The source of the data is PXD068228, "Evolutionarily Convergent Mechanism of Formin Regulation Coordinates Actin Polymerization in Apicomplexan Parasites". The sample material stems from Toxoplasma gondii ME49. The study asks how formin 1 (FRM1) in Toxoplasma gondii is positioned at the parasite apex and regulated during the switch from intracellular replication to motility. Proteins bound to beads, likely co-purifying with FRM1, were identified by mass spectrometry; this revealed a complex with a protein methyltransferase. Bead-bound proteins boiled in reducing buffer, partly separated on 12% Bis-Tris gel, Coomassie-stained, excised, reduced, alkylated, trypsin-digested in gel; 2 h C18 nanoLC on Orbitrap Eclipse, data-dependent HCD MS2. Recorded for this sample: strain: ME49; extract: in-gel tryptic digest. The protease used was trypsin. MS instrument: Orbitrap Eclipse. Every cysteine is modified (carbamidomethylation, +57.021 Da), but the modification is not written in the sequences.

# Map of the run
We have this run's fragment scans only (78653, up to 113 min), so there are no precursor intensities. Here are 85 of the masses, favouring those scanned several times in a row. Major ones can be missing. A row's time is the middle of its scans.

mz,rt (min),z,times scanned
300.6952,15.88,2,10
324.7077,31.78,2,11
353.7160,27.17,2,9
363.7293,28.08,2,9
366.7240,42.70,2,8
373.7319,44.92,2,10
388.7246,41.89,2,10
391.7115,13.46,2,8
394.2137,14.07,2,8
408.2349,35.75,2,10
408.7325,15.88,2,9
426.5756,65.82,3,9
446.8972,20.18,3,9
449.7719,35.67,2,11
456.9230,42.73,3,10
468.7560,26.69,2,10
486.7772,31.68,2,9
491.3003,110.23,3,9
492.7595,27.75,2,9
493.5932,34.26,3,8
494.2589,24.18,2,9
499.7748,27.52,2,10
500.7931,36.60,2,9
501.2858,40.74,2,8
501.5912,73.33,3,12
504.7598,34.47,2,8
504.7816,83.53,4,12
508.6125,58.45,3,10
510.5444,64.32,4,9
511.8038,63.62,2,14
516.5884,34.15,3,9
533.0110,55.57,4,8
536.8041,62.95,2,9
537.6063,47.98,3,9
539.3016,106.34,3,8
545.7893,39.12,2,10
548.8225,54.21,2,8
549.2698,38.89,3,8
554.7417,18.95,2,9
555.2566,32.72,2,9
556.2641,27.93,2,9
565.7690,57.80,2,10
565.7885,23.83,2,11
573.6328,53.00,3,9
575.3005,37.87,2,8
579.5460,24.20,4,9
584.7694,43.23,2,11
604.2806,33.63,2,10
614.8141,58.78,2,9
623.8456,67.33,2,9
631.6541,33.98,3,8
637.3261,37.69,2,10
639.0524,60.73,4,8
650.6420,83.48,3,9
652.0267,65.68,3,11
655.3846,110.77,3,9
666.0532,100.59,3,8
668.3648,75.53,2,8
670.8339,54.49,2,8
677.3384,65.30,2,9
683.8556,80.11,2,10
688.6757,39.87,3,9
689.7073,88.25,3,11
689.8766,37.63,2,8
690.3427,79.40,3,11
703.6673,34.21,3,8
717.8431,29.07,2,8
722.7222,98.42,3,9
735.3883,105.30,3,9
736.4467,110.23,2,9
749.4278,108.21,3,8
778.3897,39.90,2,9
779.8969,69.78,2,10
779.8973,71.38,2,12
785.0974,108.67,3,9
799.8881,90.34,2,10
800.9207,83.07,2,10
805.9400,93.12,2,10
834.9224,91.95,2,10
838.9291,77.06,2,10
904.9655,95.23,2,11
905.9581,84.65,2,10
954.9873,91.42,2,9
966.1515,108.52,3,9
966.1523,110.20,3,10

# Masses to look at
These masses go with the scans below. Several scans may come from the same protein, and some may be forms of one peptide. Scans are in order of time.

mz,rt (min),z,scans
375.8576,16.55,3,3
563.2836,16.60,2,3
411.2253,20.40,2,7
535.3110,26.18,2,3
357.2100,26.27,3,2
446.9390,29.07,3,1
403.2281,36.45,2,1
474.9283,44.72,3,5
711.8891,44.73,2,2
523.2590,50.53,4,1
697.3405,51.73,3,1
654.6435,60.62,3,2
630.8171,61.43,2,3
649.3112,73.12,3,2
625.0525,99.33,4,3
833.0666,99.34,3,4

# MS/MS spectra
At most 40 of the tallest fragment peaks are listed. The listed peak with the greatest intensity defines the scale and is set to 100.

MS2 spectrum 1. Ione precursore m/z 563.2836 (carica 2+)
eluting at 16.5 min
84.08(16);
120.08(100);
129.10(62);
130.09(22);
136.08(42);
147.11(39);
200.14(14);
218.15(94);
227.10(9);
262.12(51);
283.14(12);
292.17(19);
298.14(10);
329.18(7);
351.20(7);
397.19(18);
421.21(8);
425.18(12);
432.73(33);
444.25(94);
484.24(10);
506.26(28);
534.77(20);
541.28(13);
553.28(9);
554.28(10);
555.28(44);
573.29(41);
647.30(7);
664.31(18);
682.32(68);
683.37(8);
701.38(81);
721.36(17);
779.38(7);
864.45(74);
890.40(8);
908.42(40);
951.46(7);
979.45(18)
Peptide matches:
* GGFYKEPEAK - 0.99
Fragment matches: 84.08 -> imm. K-NH3, 120.08 -> imm. F, 129.10 -> y(1)-H2O, 130.09 -> y(1)-NH3, 136.08 -> imm. Y, 147.11 -> y(1), 200.14 -> y(2)-H2O, 218.15 -> y(2), 227.10 -> int(EP), 262.12 -> b(3), 292.17 -> int(YK), 298.14 -> int(PEA), 329.18 -> y(3)-H2O, 351.20 -> y(6)^2, 397.19 -> a(4), 421.21 -> int(YKE), 425.18 -> b(4), 432.73 -> y(7)^2, 444.25 -> y(4), 484.24 -> int(KEPE), 506.26 -> y(8)^2, 534.77 -> y(9)^2, 553.28 -> b(5), 554.28 -> prec-H2O^2, 555.28 -> y(5)-H2O, 573.29 -> y(5), 664.31 -> b(6)-H2O, 682.32 -> b(6), 683.37 -> y(6)-H2O, 701.38 -> y(6), 779.38 -> b(7), 864.45 -> y(7), 890.40 -> b(8)-H2O, 908.42 -> b(8), 951.46 -> a(9), 979.45 -> b(9)

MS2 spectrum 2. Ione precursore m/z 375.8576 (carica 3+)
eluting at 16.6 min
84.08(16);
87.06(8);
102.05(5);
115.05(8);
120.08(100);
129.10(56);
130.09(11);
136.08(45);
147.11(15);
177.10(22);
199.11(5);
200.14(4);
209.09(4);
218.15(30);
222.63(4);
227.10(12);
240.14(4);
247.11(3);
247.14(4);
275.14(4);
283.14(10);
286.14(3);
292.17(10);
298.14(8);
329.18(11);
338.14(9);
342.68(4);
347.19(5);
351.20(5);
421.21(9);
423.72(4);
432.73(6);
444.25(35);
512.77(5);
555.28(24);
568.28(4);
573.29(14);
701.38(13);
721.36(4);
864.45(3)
The same neutral mass as scan 1, at another charge and at about the same time. Recurring here: that scan's y(1), y(2), y(4), y(5), y(6), y(6)^2, y(7) and y(7)^2.
Peptide matches:
* GGFYKEPEAK - 0.99
Fragment matches: 84.08 -> imm. K-NH3, 87.06 -> a(2), 102.05 -> imm. E, 115.05 -> b(2), 120.08 -> imm. F, 129.10 -> y(1)-H2O, 130.09 -> y(1)-NH3, 136.08 -> imm. Y, 147.11 -> y(1), 199.11 -> int(EP-CO), 200.14 -> y(2)-H2O, 209.09 -> int(EP-H2O), 218.15 -> y(2), 222.63 -> y(4)^2, 227.10 -> int(EP), 292.17 -> int(YK), 298.14 -> int(PEA), 329.18 -> y(3)-H2O, 342.68 -> y(6)-NH3^2, 347.19 -> y(3), 351.20 -> y(6)^2, 421.21 -> int(YKE), 423.72 -> y(7)-H2O^2, 432.73 -> y(7)^2, 444.25 -> y(4), 555.28 -> y(5)-H2O, 568.28 -> int(FYKE), 573.29 -> y(5), 701.38 -> y(6), 864.45 -> y(7)

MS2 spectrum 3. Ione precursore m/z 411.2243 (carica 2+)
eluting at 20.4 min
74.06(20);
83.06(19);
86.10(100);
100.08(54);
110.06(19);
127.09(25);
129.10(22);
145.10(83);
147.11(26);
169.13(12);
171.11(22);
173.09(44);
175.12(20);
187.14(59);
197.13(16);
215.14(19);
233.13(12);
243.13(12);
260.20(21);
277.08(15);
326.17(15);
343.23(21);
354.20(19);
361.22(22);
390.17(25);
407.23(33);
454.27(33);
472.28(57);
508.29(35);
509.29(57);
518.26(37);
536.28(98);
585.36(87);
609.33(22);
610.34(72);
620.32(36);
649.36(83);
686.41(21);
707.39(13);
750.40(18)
Peptide matches:
* ATIEM[Oxidation]LK - 0.99
Fragment matches: 74.06 -> imm. T, 86.10 -> imm. L/I, 129.10 -> y(1)-H2O, 145.10 -> a(2), 147.11 -> y(1), 173.09 -> b(2), 260.20 -> y(2), 343.23 -> y(3)-CH4SO, 390.17 -> int(IEM[Oxidation]), 407.23 -> y(3), 472.28 -> y(4)-CH4SO, 518.26 -> y(4)-H2O, 536.28 -> y(4), 585.36 -> y(5)-CH4SO, 649.36 -> y(5), 686.41 -> y(6)-CH4SO, 750.40 -> y(6)

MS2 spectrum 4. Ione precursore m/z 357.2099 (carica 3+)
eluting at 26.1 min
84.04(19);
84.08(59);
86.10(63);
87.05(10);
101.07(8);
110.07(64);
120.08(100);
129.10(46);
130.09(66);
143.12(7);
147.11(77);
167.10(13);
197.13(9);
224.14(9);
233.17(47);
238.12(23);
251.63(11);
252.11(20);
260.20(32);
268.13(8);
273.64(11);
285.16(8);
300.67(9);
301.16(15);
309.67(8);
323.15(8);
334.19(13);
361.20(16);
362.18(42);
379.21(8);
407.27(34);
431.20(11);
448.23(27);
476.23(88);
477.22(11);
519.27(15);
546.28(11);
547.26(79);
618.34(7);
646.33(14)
Peptide matches:
* QLHNAVFIK - 0.99
Fragment matches: 84.04 -> imm. Q-NH3, 84.08 -> imm. K-NH3, 86.10 -> imm. L/I, 87.05 -> imm. N, 101.07 -> a(1), 110.07 -> imm. H, 120.08 -> imm. F, 129.10 -> y(1)-H2O, 130.09 -> y(1)-NH3, 147.11 -> y(1), 224.14 -> b(2)-H2O, 238.12 -> b(4)-H2O^2, 252.11 -> int(HN), 260.20 -> y(2), 273.64 -> b(5)-H2O^2, 285.16 -> int(NAV), 323.15 -> int(HNA), 361.20 -> b(3)-H2O, 362.18 -> b(3)-NH3, 379.21 -> b(3), 407.27 -> y(3), 476.23 -> b(4)-NH3, 546.28 -> b(5)-H2O, 547.26 -> b(5)-NH3, 646.33 -> b(6)-NH3

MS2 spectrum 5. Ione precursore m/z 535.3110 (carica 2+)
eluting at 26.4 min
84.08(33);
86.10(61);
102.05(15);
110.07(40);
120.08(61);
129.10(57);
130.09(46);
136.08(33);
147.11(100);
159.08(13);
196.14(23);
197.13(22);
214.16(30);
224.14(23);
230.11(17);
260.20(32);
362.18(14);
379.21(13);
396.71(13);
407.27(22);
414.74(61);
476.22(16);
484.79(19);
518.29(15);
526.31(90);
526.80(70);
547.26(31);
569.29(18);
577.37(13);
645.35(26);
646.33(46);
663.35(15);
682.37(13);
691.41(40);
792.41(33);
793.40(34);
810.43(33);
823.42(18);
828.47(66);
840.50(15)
Same neutral mass as scan 4, at another charge and at about the same time. Recurring here: scan 4's b(3), y(1), y(2) and y(3).
Peptide matches:
* QLHNAVFIK - 0.99
Fragment matches: 84.08 -> imm. K-NH3, 86.10 -> imm. L/I, 110.07 -> imm. H, 120.08 -> imm. F, 129.10 -> y(1)-H2O, 130.09 -> y(1)-NH3, 147.11 -> y(1), 214.16 -> a(2), 224.14 -> b(2)-H2O, 260.20 -> y(2), 362.18 -> b(3)-NH3, 379.21 -> b(3), 396.71 -> b(7)-H2O^2, 407.27 -> y(3), 414.74 -> y(7)^2, 476.22 -> b(4)-NH3, 526.31 -> prec-H2O^2, 526.80 -> prec-NH3^2, 547.26 -> b(5)-NH3, 577.37 -> y(5), 645.35 -> b(6)-H2O, 646.33 -> b(6)-NH3, 663.35 -> b(6), 691.41 -> y(6), 792.41 -> b(7)-H2O, 793.40 -> b(7)-NH3, 810.43 -> b(7), 828.47 -> y(7)

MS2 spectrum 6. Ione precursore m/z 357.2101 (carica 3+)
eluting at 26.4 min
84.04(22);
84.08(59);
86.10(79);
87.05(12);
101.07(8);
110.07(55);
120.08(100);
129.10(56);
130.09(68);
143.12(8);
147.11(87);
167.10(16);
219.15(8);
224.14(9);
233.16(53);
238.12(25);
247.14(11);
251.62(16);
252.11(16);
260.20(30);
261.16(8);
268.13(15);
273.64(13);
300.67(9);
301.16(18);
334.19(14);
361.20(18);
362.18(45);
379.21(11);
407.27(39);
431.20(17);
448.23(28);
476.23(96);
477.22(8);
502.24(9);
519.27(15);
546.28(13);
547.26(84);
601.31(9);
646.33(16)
Same precursor as scan 4 and at about the same time. The peaks in common include scan 4's b(3), y(1), y(2) and y(3).
Peptide matches:
* QLHNAVFIK - 0.99
Fragment matches: 84.04 -> imm. Q-NH3, 84.08 -> imm. K-NH3, 86.10 -> imm. L/I, 87.05 -> imm. N, 101.07 -> a(1), 110.07 -> imm. H, 120.08 -> imm. F, 129.10 -> y(1)-H2O, 130.09 -> y(1)-NH3, 147.11 -> y(1), 219.15 -> int(VF-CO), 224.14 -> b(2)-H2O, 233.16 -> int(FI-CO), 238.12 -> b(4)-H2O^2, 247.14 -> int(VF), 252.11 -> int(HN), 260.20 -> y(2), 261.16 -> int(FI), 273.64 -> b(5)-H2O^2, 361.20 -> b(3)-H2O, 362.18 -> b(3)-NH3, 379.21 -> b(3), 407.27 -> y(3), 476.23 -> b(4)-NH3, 546.28 -> b(5)-H2O, 547.26 -> b(5)-NH3, 646.33 -> b(6)-NH3

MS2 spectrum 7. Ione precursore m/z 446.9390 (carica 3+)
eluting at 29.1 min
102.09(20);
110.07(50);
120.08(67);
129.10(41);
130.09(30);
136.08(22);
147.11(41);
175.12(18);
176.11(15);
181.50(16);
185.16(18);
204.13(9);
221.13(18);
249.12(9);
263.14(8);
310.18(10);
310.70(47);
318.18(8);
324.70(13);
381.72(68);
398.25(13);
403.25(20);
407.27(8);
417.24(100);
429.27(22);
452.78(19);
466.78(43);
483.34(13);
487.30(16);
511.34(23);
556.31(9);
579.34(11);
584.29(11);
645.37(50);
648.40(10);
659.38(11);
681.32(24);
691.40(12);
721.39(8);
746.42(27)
Relative to scan 6, the neutral mass is about 269.19 Da heavier. Recurring here: scan 6's y(1) and y(3). Shifted by that mass: that scan's b(3) to 648.40 (b(5) here).
Peptide matches:
* LRQLHNAVFIK - 0.99
Fragment matches: 110.07 -> imm. H, 120.08 -> imm. F, 129.10 -> y(1)-H2O, 130.09 -> y(1)-NH3, 147.11 -> y(1), 204.13 -> y(3)^2, 324.70 -> b(5)^2, 381.72 -> b(6)^2, 398.25 -> b(3), 407.27 -> y(3), 417.24 -> b(7)^2, 466.78 -> b(8)^2, 483.34 -> a(4), 511.34 -> b(4), 648.40 -> b(5)

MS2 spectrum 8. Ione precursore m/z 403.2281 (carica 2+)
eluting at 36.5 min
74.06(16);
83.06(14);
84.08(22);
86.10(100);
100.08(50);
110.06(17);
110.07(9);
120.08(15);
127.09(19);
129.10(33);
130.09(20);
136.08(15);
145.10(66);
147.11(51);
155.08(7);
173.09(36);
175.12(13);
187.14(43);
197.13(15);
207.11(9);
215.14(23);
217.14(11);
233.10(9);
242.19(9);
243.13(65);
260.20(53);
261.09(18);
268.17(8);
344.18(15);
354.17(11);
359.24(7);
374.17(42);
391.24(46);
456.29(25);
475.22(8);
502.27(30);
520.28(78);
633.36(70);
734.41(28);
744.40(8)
Relative to scan 3, the neutral mass is about 15.99 Da lighter. Recurring here: that scan's b(2), y(1) and y(2). Moved by the same mass: that scan's y(3) to 391.24, y(4) to 520.28, y(5) to 633.36, y(6) to 734.41.
Peptide matches:
* ATIEMLK - 0.99
Fragment matches: 74.06 -> imm. T, 84.08 -> imm. K-NH3, 86.10 -> imm. L/I, 129.10 -> y(1)-H2O, 130.09 -> y(1)-NH3, 145.10 -> a(2), 147.11 -> y(1), 155.08 -> b(2)-H2O, 173.09 -> b(2), 187.14 -> int(TI-CO), 197.13 -> int(TI-H2O), 215.14 -> int(TI), 233.10 -> int(EM-CO), 242.19 -> y(2)-H2O, 243.13 -> int(IE), 260.20 -> y(2), 261.09 -> int(EM), 268.17 -> b(3)-H2O, 344.18 -> int(TIE), 374.17 -> int(IEM), 391.24 -> y(3), 475.22 -> int(TIEM), 502.27 -> y(4)-H2O, 520.28 -> y(4), 633.36 -> y(5), 734.41 -> y(6)

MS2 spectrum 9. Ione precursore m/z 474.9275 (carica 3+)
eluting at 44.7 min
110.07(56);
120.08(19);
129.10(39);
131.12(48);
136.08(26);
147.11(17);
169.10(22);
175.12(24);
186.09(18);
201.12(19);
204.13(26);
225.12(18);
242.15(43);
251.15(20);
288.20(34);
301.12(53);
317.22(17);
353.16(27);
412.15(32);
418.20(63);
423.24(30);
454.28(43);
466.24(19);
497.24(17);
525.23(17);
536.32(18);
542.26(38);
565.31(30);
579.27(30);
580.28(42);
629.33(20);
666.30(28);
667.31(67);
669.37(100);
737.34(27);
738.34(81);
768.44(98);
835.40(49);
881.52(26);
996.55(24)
Peptide matches:
* LQANDIVSQHLGK - 0.99
Fragment matches: 110.07 -> imm. H, 129.10 -> y(1)-H2O, 147.11 -> y(1), 204.13 -> y(2), 225.12 -> b(2)-NH3, 242.15 -> b(2), 301.12 -> int(AND), 317.22 -> y(3), 353.16 -> int(SQH), 454.28 -> y(4), 466.24 -> int(SQHL), 525.23 -> b(5)-NH3, 542.26 -> b(5), 565.31 -> y(5)-NH3, 669.37 -> y(6), 768.44 -> y(7), 881.52 -> y(8), 996.55 -> y(9)

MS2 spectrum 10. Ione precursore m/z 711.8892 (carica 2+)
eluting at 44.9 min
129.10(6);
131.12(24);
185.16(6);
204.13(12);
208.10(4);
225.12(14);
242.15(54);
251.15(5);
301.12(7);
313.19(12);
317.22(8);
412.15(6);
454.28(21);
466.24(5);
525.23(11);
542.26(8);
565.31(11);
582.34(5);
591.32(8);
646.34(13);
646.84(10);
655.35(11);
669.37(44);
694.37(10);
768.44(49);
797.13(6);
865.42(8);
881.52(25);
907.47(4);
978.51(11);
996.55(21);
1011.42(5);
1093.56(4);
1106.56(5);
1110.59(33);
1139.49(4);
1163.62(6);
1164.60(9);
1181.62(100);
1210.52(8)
The same neutral mass as scan 9, in a different charge state and at about the same time. Shared peaks include scan 9's b(5), y(2), y(3), y(4), y(6), y(7), y(8) and y(9).
Peptide matches:
* LQANDIVSQHLGK - 0.99
Fragment matches: 129.10 -> y(1)-H2O, 204.13 -> y(2), 225.12 -> b(2)-NH3, 242.15 -> b(2), 251.15 -> int(HL), 301.12 -> int(AND), 313.19 -> b(3), 317.22 -> y(3), 454.28 -> y(4), 466.24 -> int(SQHL), 525.23 -> b(5)-NH3, 542.26 -> b(5), 565.31 -> y(5)-NH3, 582.34 -> y(5), 591.32 -> y(11)^2, 646.34 -> y(12)-H2O^2, 646.84 -> y(12)-NH3^2, 655.35 -> b(6), 669.37 -> y(6), 768.44 -> y(7), 881.52 -> y(8), 996.55 -> y(9), 1093.56 -> y(10)-NH3, 1106.56 -> b(10), 1110.59 -> y(10), 1163.62 -> y(11)-H2O, 1164.60 -> y(11)-NH3, 1181.62 -> y(11)

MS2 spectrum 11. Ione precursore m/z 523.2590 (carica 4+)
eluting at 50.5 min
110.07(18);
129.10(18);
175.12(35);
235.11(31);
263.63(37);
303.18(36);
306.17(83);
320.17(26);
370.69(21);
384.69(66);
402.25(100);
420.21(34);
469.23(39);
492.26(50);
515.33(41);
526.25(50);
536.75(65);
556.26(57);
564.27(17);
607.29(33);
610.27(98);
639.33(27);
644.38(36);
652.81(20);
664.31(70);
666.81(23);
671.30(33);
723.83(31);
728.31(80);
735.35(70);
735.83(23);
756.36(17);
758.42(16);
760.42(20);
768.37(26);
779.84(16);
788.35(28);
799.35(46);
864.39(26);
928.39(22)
Peptide matches:
* KGDWGNREEM[Oxidation]INELVQR - 0.99
Fragment matches: 175.12 -> y(1), 235.11 -> b(4)-H2O^2, 263.63 -> b(5)-H2O^2, 303.18 -> y(2), 402.25 -> y(3), 469.23 -> b(4)-H2O, 515.33 -> y(4), 526.25 -> b(5)-H2O, 536.75 -> b(9)^2, 610.27 -> b(10)^2, 644.38 -> y(5), 666.81 -> b(11)^2, 723.83 -> b(12)^2, 758.42 -> y(6), 779.84 -> b(13)-NH3^2, 788.35 -> b(13)^2

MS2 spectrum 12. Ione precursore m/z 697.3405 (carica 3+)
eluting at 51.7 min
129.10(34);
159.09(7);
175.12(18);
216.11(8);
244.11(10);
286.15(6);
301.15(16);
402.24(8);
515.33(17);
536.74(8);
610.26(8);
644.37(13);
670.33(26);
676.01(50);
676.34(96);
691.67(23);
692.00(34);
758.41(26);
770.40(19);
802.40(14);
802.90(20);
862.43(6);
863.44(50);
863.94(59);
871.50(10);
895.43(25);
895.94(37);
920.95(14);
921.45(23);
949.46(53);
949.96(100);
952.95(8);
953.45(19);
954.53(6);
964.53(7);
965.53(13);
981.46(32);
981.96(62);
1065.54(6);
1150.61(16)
Same neutral mass as scan 11, in a different charge state. Shared peaks include that scan's b(9)^2, b(10)^2, y(1), y(3), y(4), y(5) and y(6).
Peptide matches:
* KGDWGNREEM[Oxidation]INELVQR - 0.99
Fragment matches: 159.09 -> imm. W, 175.12 -> y(1), 286.15 -> y(2)-NH3, 301.15 -> b(3), 402.24 -> y(3), 515.33 -> y(4), 536.74 -> b(9)^2, 610.26 -> b(10)^2, 644.37 -> y(5), 676.01 -> prec-CH4SO^3, 676.34 -> prec-CH4SO^3+i, 691.67 -> prec-NH3^3, 692.00 -> prec-NH3^3+i, 758.41 -> y(6), 770.40 -> y(13)-CH4SO^2, 802.40 -> y(13)^2, 802.90 -> y(13)^2+i, 863.44 -> y(14)-CH4SO^2, 863.94 -> y(14)-CH4SO^2+i, 871.50 -> y(7), 895.43 -> y(14)^2, 895.94 -> y(14)^2+i, 920.95 -> y(15)-CH4SO^2, 921.45 -> y(15)-CH4SO^2+i, 949.46 -> y(16)-CH4SO^2, 949.96 -> y(16)-CH4SO^2+i, 952.95 -> y(15)^2, 981.46 -> y(16)^2, 981.96 -> y(16)^2+i

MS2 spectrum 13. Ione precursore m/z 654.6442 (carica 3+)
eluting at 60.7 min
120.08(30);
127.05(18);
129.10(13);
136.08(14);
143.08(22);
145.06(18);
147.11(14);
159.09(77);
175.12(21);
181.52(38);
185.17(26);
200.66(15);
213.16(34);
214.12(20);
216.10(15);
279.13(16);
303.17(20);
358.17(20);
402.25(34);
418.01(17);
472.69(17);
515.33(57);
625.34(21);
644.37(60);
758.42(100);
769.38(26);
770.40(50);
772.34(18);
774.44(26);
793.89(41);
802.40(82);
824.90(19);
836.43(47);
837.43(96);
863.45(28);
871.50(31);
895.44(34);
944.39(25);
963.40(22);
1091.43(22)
Relative to scan 12, the neutral mass is about 128.09 Da lighter. The peaks in common include scan 12's y(1), y(3), y(4), y(5), y(6), y(7), y(13)^2 and y(14)^2. Moved by the same mass, divided by the ion's charge: scan 12's b(9)^2 to 472.69 (b(8)^2 here).
Peptide matches:
* GDWGNREEM[Oxidation]INELVQR - 0.99
Fragment matches: 145.06 -> a(2), 159.09 -> imm. W, 175.12 -> y(1), 185.17 -> int(LV-CO), 213.16 -> int(LV), 303.17 -> y(2), 402.25 -> y(3), 472.69 -> b(8)^2, 515.33 -> y(4), 644.37 -> y(5), 758.42 -> y(6), 770.40 -> y(13)-CH4SO^2, 772.34 -> b(13)-NH3^2, 793.89 -> y(13)-NH3^2, 802.40 -> y(13)^2, 871.50 -> y(7), 895.44 -> y(14)^2, 944.39 -> b(8), 1091.43 -> b(9)
Likely co-fragmented peptide: AAASGIPNPAYFK (2+, m/z 653.84): 143.08 -> b(2), 147.11 -> y(1), 214.12 -> b(3), 358.17 -> b(5), 625.34 -> y(5), 836.43 -> y(7)

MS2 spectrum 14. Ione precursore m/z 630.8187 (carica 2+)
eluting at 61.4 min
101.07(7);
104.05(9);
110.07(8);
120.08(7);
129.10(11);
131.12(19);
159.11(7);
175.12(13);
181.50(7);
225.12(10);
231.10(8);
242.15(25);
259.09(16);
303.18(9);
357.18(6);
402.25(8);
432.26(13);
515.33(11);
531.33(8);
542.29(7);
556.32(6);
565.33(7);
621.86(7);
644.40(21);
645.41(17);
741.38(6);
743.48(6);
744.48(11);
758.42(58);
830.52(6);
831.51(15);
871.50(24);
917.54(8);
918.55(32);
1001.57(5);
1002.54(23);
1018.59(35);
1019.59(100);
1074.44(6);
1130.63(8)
Compared with scan 13, the neutral mass is about 701.29 Da lighter. Recurring here: scan 13's y(1), y(2), y(3), y(4), y(6) and y(7).
Peptide matches:
* EEMINELVQR - 0.99
Fragment matches: 101.07 -> imm. Q, 104.05 -> imm. M, 175.12 -> y(1), 231.10 -> a(2), 259.09 -> b(2), 303.18 -> y(2), 357.18 -> int(INE), 402.25 -> y(3), 515.33 -> y(4), 758.42 -> y(6), 871.50 -> y(7), 1002.54 -> y(8)

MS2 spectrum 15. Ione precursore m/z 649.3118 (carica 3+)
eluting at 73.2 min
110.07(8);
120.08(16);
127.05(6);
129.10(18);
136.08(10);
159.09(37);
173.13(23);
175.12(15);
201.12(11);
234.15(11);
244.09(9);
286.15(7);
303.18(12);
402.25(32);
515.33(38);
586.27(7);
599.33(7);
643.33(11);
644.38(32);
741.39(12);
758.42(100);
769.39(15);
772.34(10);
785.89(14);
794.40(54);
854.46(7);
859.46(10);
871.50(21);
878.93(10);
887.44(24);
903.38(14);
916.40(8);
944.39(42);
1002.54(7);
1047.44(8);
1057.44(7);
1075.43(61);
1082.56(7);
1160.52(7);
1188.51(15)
Relative to scan 13, this peptide measures about 16.00 Da lighter. The peaks in common include that scan's b(8), y(1), y(2), y(3), y(4), y(5), y(6) and y(7). Moved by the same mass, divided by the ion's charge: scan 13's b(9) to 1075.43, y(13)^2 to 794.40, y(14)^2 to 887.44.
Peptide matches:
* GDWGNREEMINELVQR - 0.99
Fragment matches: 159.09 -> imm. W, 175.12 -> y(1), 244.09 -> int(NE), 286.15 -> y(2)-NH3, 303.18 -> y(2), 402.25 -> y(3), 515.33 -> y(4), 644.38 -> y(5), 741.39 -> y(6)-NH3, 758.42 -> y(6), 785.89 -> y(13)-NH3^2, 794.40 -> y(13)^2, 871.50 -> y(7), 878.93 -> y(14)-NH3^2, 887.44 -> y(14)^2, 916.40 -> a(8), 944.39 -> b(8), 1002.54 -> y(8), 1047.44 -> a(9), 1075.43 -> b(9), 1160.52 -> a(10), 1188.51 -> b(10)

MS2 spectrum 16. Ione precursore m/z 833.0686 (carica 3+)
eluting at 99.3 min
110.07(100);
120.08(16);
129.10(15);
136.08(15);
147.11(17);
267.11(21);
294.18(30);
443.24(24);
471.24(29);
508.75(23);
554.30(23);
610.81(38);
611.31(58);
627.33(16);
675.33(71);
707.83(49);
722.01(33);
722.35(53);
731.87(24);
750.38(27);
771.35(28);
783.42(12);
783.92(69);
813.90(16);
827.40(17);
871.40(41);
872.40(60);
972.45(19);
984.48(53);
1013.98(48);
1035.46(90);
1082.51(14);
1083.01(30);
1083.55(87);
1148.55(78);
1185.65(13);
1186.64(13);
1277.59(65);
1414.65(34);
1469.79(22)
Peptide matches:
* YGIHGVEDLVHEIYTCGPYFK - 0.99
Fragment matches: 110.07 -> imm. H, 120.08 -> imm. F, 129.10 -> y(1)-H2O, 136.08 -> imm. Y, 147.11 -> y(1), 267.11 -> int(HE), 294.18 -> y(2), 443.24 -> a(4), 471.24 -> b(4), 554.30 -> y(4), 610.81 -> b(11)^2, 611.31 -> y(5), 627.33 -> b(6), 675.33 -> b(12)^2, 707.83 -> y(11)^2, 722.01 -> y(18)^3, 722.35 -> y(18)^3+i, 731.87 -> b(13)^2, 771.35 -> y(6), 813.90 -> y(13)^2, 827.40 -> prec-NH3^3, 871.40 -> b(8), 872.40 -> y(7), 972.45 -> b(17)^2, 984.48 -> b(9), 1013.98 -> y(17)^2, 1035.46 -> y(8), 1082.51 -> y(18)^2, 1083.01 -> y(18)^2+i, 1083.55 -> b(10), 1148.55 -> y(9), 1277.59 -> y(10), 1414.65 -> y(11)

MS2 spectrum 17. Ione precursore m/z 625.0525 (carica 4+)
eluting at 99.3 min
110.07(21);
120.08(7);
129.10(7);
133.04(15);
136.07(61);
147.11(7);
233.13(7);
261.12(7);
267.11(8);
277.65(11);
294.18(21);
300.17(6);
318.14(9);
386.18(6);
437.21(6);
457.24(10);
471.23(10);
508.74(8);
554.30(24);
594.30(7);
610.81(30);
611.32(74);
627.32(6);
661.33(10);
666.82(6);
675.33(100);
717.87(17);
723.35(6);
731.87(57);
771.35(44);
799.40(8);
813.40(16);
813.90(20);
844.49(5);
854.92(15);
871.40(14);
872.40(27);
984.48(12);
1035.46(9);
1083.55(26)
Same neutral mass as scan 16, at another charge and at about the same time. Shared peaks include that scan's y(1), y(2), y(4), y(5), y(6), y(7), y(8) and y(13)^2.
Peptide matches:
* YGIHGVEDLVHEIYTCGPYFK - 0.99
Fragment matches: 110.07 -> imm. H, 120.08 -> imm. F, 129.10 -> y(1)-H2O, 133.04 -> imm. C(cam), 136.07 -> imm. Y, 147.11 -> y(1), 233.13 -> int(PY-CO), 261.12 -> int(PY), 267.11 -> int(HE), 277.65 -> y(4)^2, 294.18 -> y(2), 318.14 -> int(GPY), 386.18 -> y(6)^2, 457.24 -> y(3), 471.23 -> b(4), 554.30 -> y(4), 594.30 -> y(5)-NH3, 610.81 -> b(11)^2, 611.32 -> y(5), 627.32 -> b(6), 675.33 -> b(12)^2, 731.87 -> b(13)^2, 771.35 -> y(6), 813.40 -> b(14)^2, 813.90 -> y(13)^2, 854.92 -> b(15)-H2O^2, 871.40 -> b(8), 872.40 -> y(7), 984.48 -> b(9), 1035.46 -> y(8), 1083.55 -> b(10)

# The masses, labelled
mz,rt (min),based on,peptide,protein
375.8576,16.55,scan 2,GGFYKEPEAK,RPL7
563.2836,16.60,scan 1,GGFYKEPEAK,RPL7
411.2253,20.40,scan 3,ATIEM[Oxidation]LK,RPL7
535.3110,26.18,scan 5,QLHNAVFIK,RPL7
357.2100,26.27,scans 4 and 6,QLHNAVFIK,RPL7
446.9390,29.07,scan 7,LRQLHNAVFIK,RPL7
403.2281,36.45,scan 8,ATIEMLK,RPL7
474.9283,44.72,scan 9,LQANDIVSQHLGK,RPL7
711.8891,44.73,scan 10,LQANDIVSQHLGK,RPL7
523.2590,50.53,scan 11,KGDWGNREEM[Oxidation]INELVQR,RPL7
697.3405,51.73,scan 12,KGDWGNREEM[Oxidation]INELVQR,RPL7
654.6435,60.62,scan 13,GDWGNREEM[Oxidation]INELVQR,RPL7
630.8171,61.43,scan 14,EEMINELVQR,RPL7
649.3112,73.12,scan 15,GDWGNREEMINELVQR,RPL7
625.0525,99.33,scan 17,YGIHGVEDLVHEIYTCGPYFK,RPL7
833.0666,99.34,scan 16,YGIHGVEDLVHEIYTCGPYFK,RPL7

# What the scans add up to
- Scans 1, 2, 3, 4, 5, 6, 7, 8, 9, 10, 11, 12, 13, 14, 15, 16 and 17: 9 peptides of Ribosomal protein RPL7 (RPL7, A0A125YUF7). These scans cover residues 83-92, 118-128, 132-138, 177-210 and 240-256 of its 258 residues.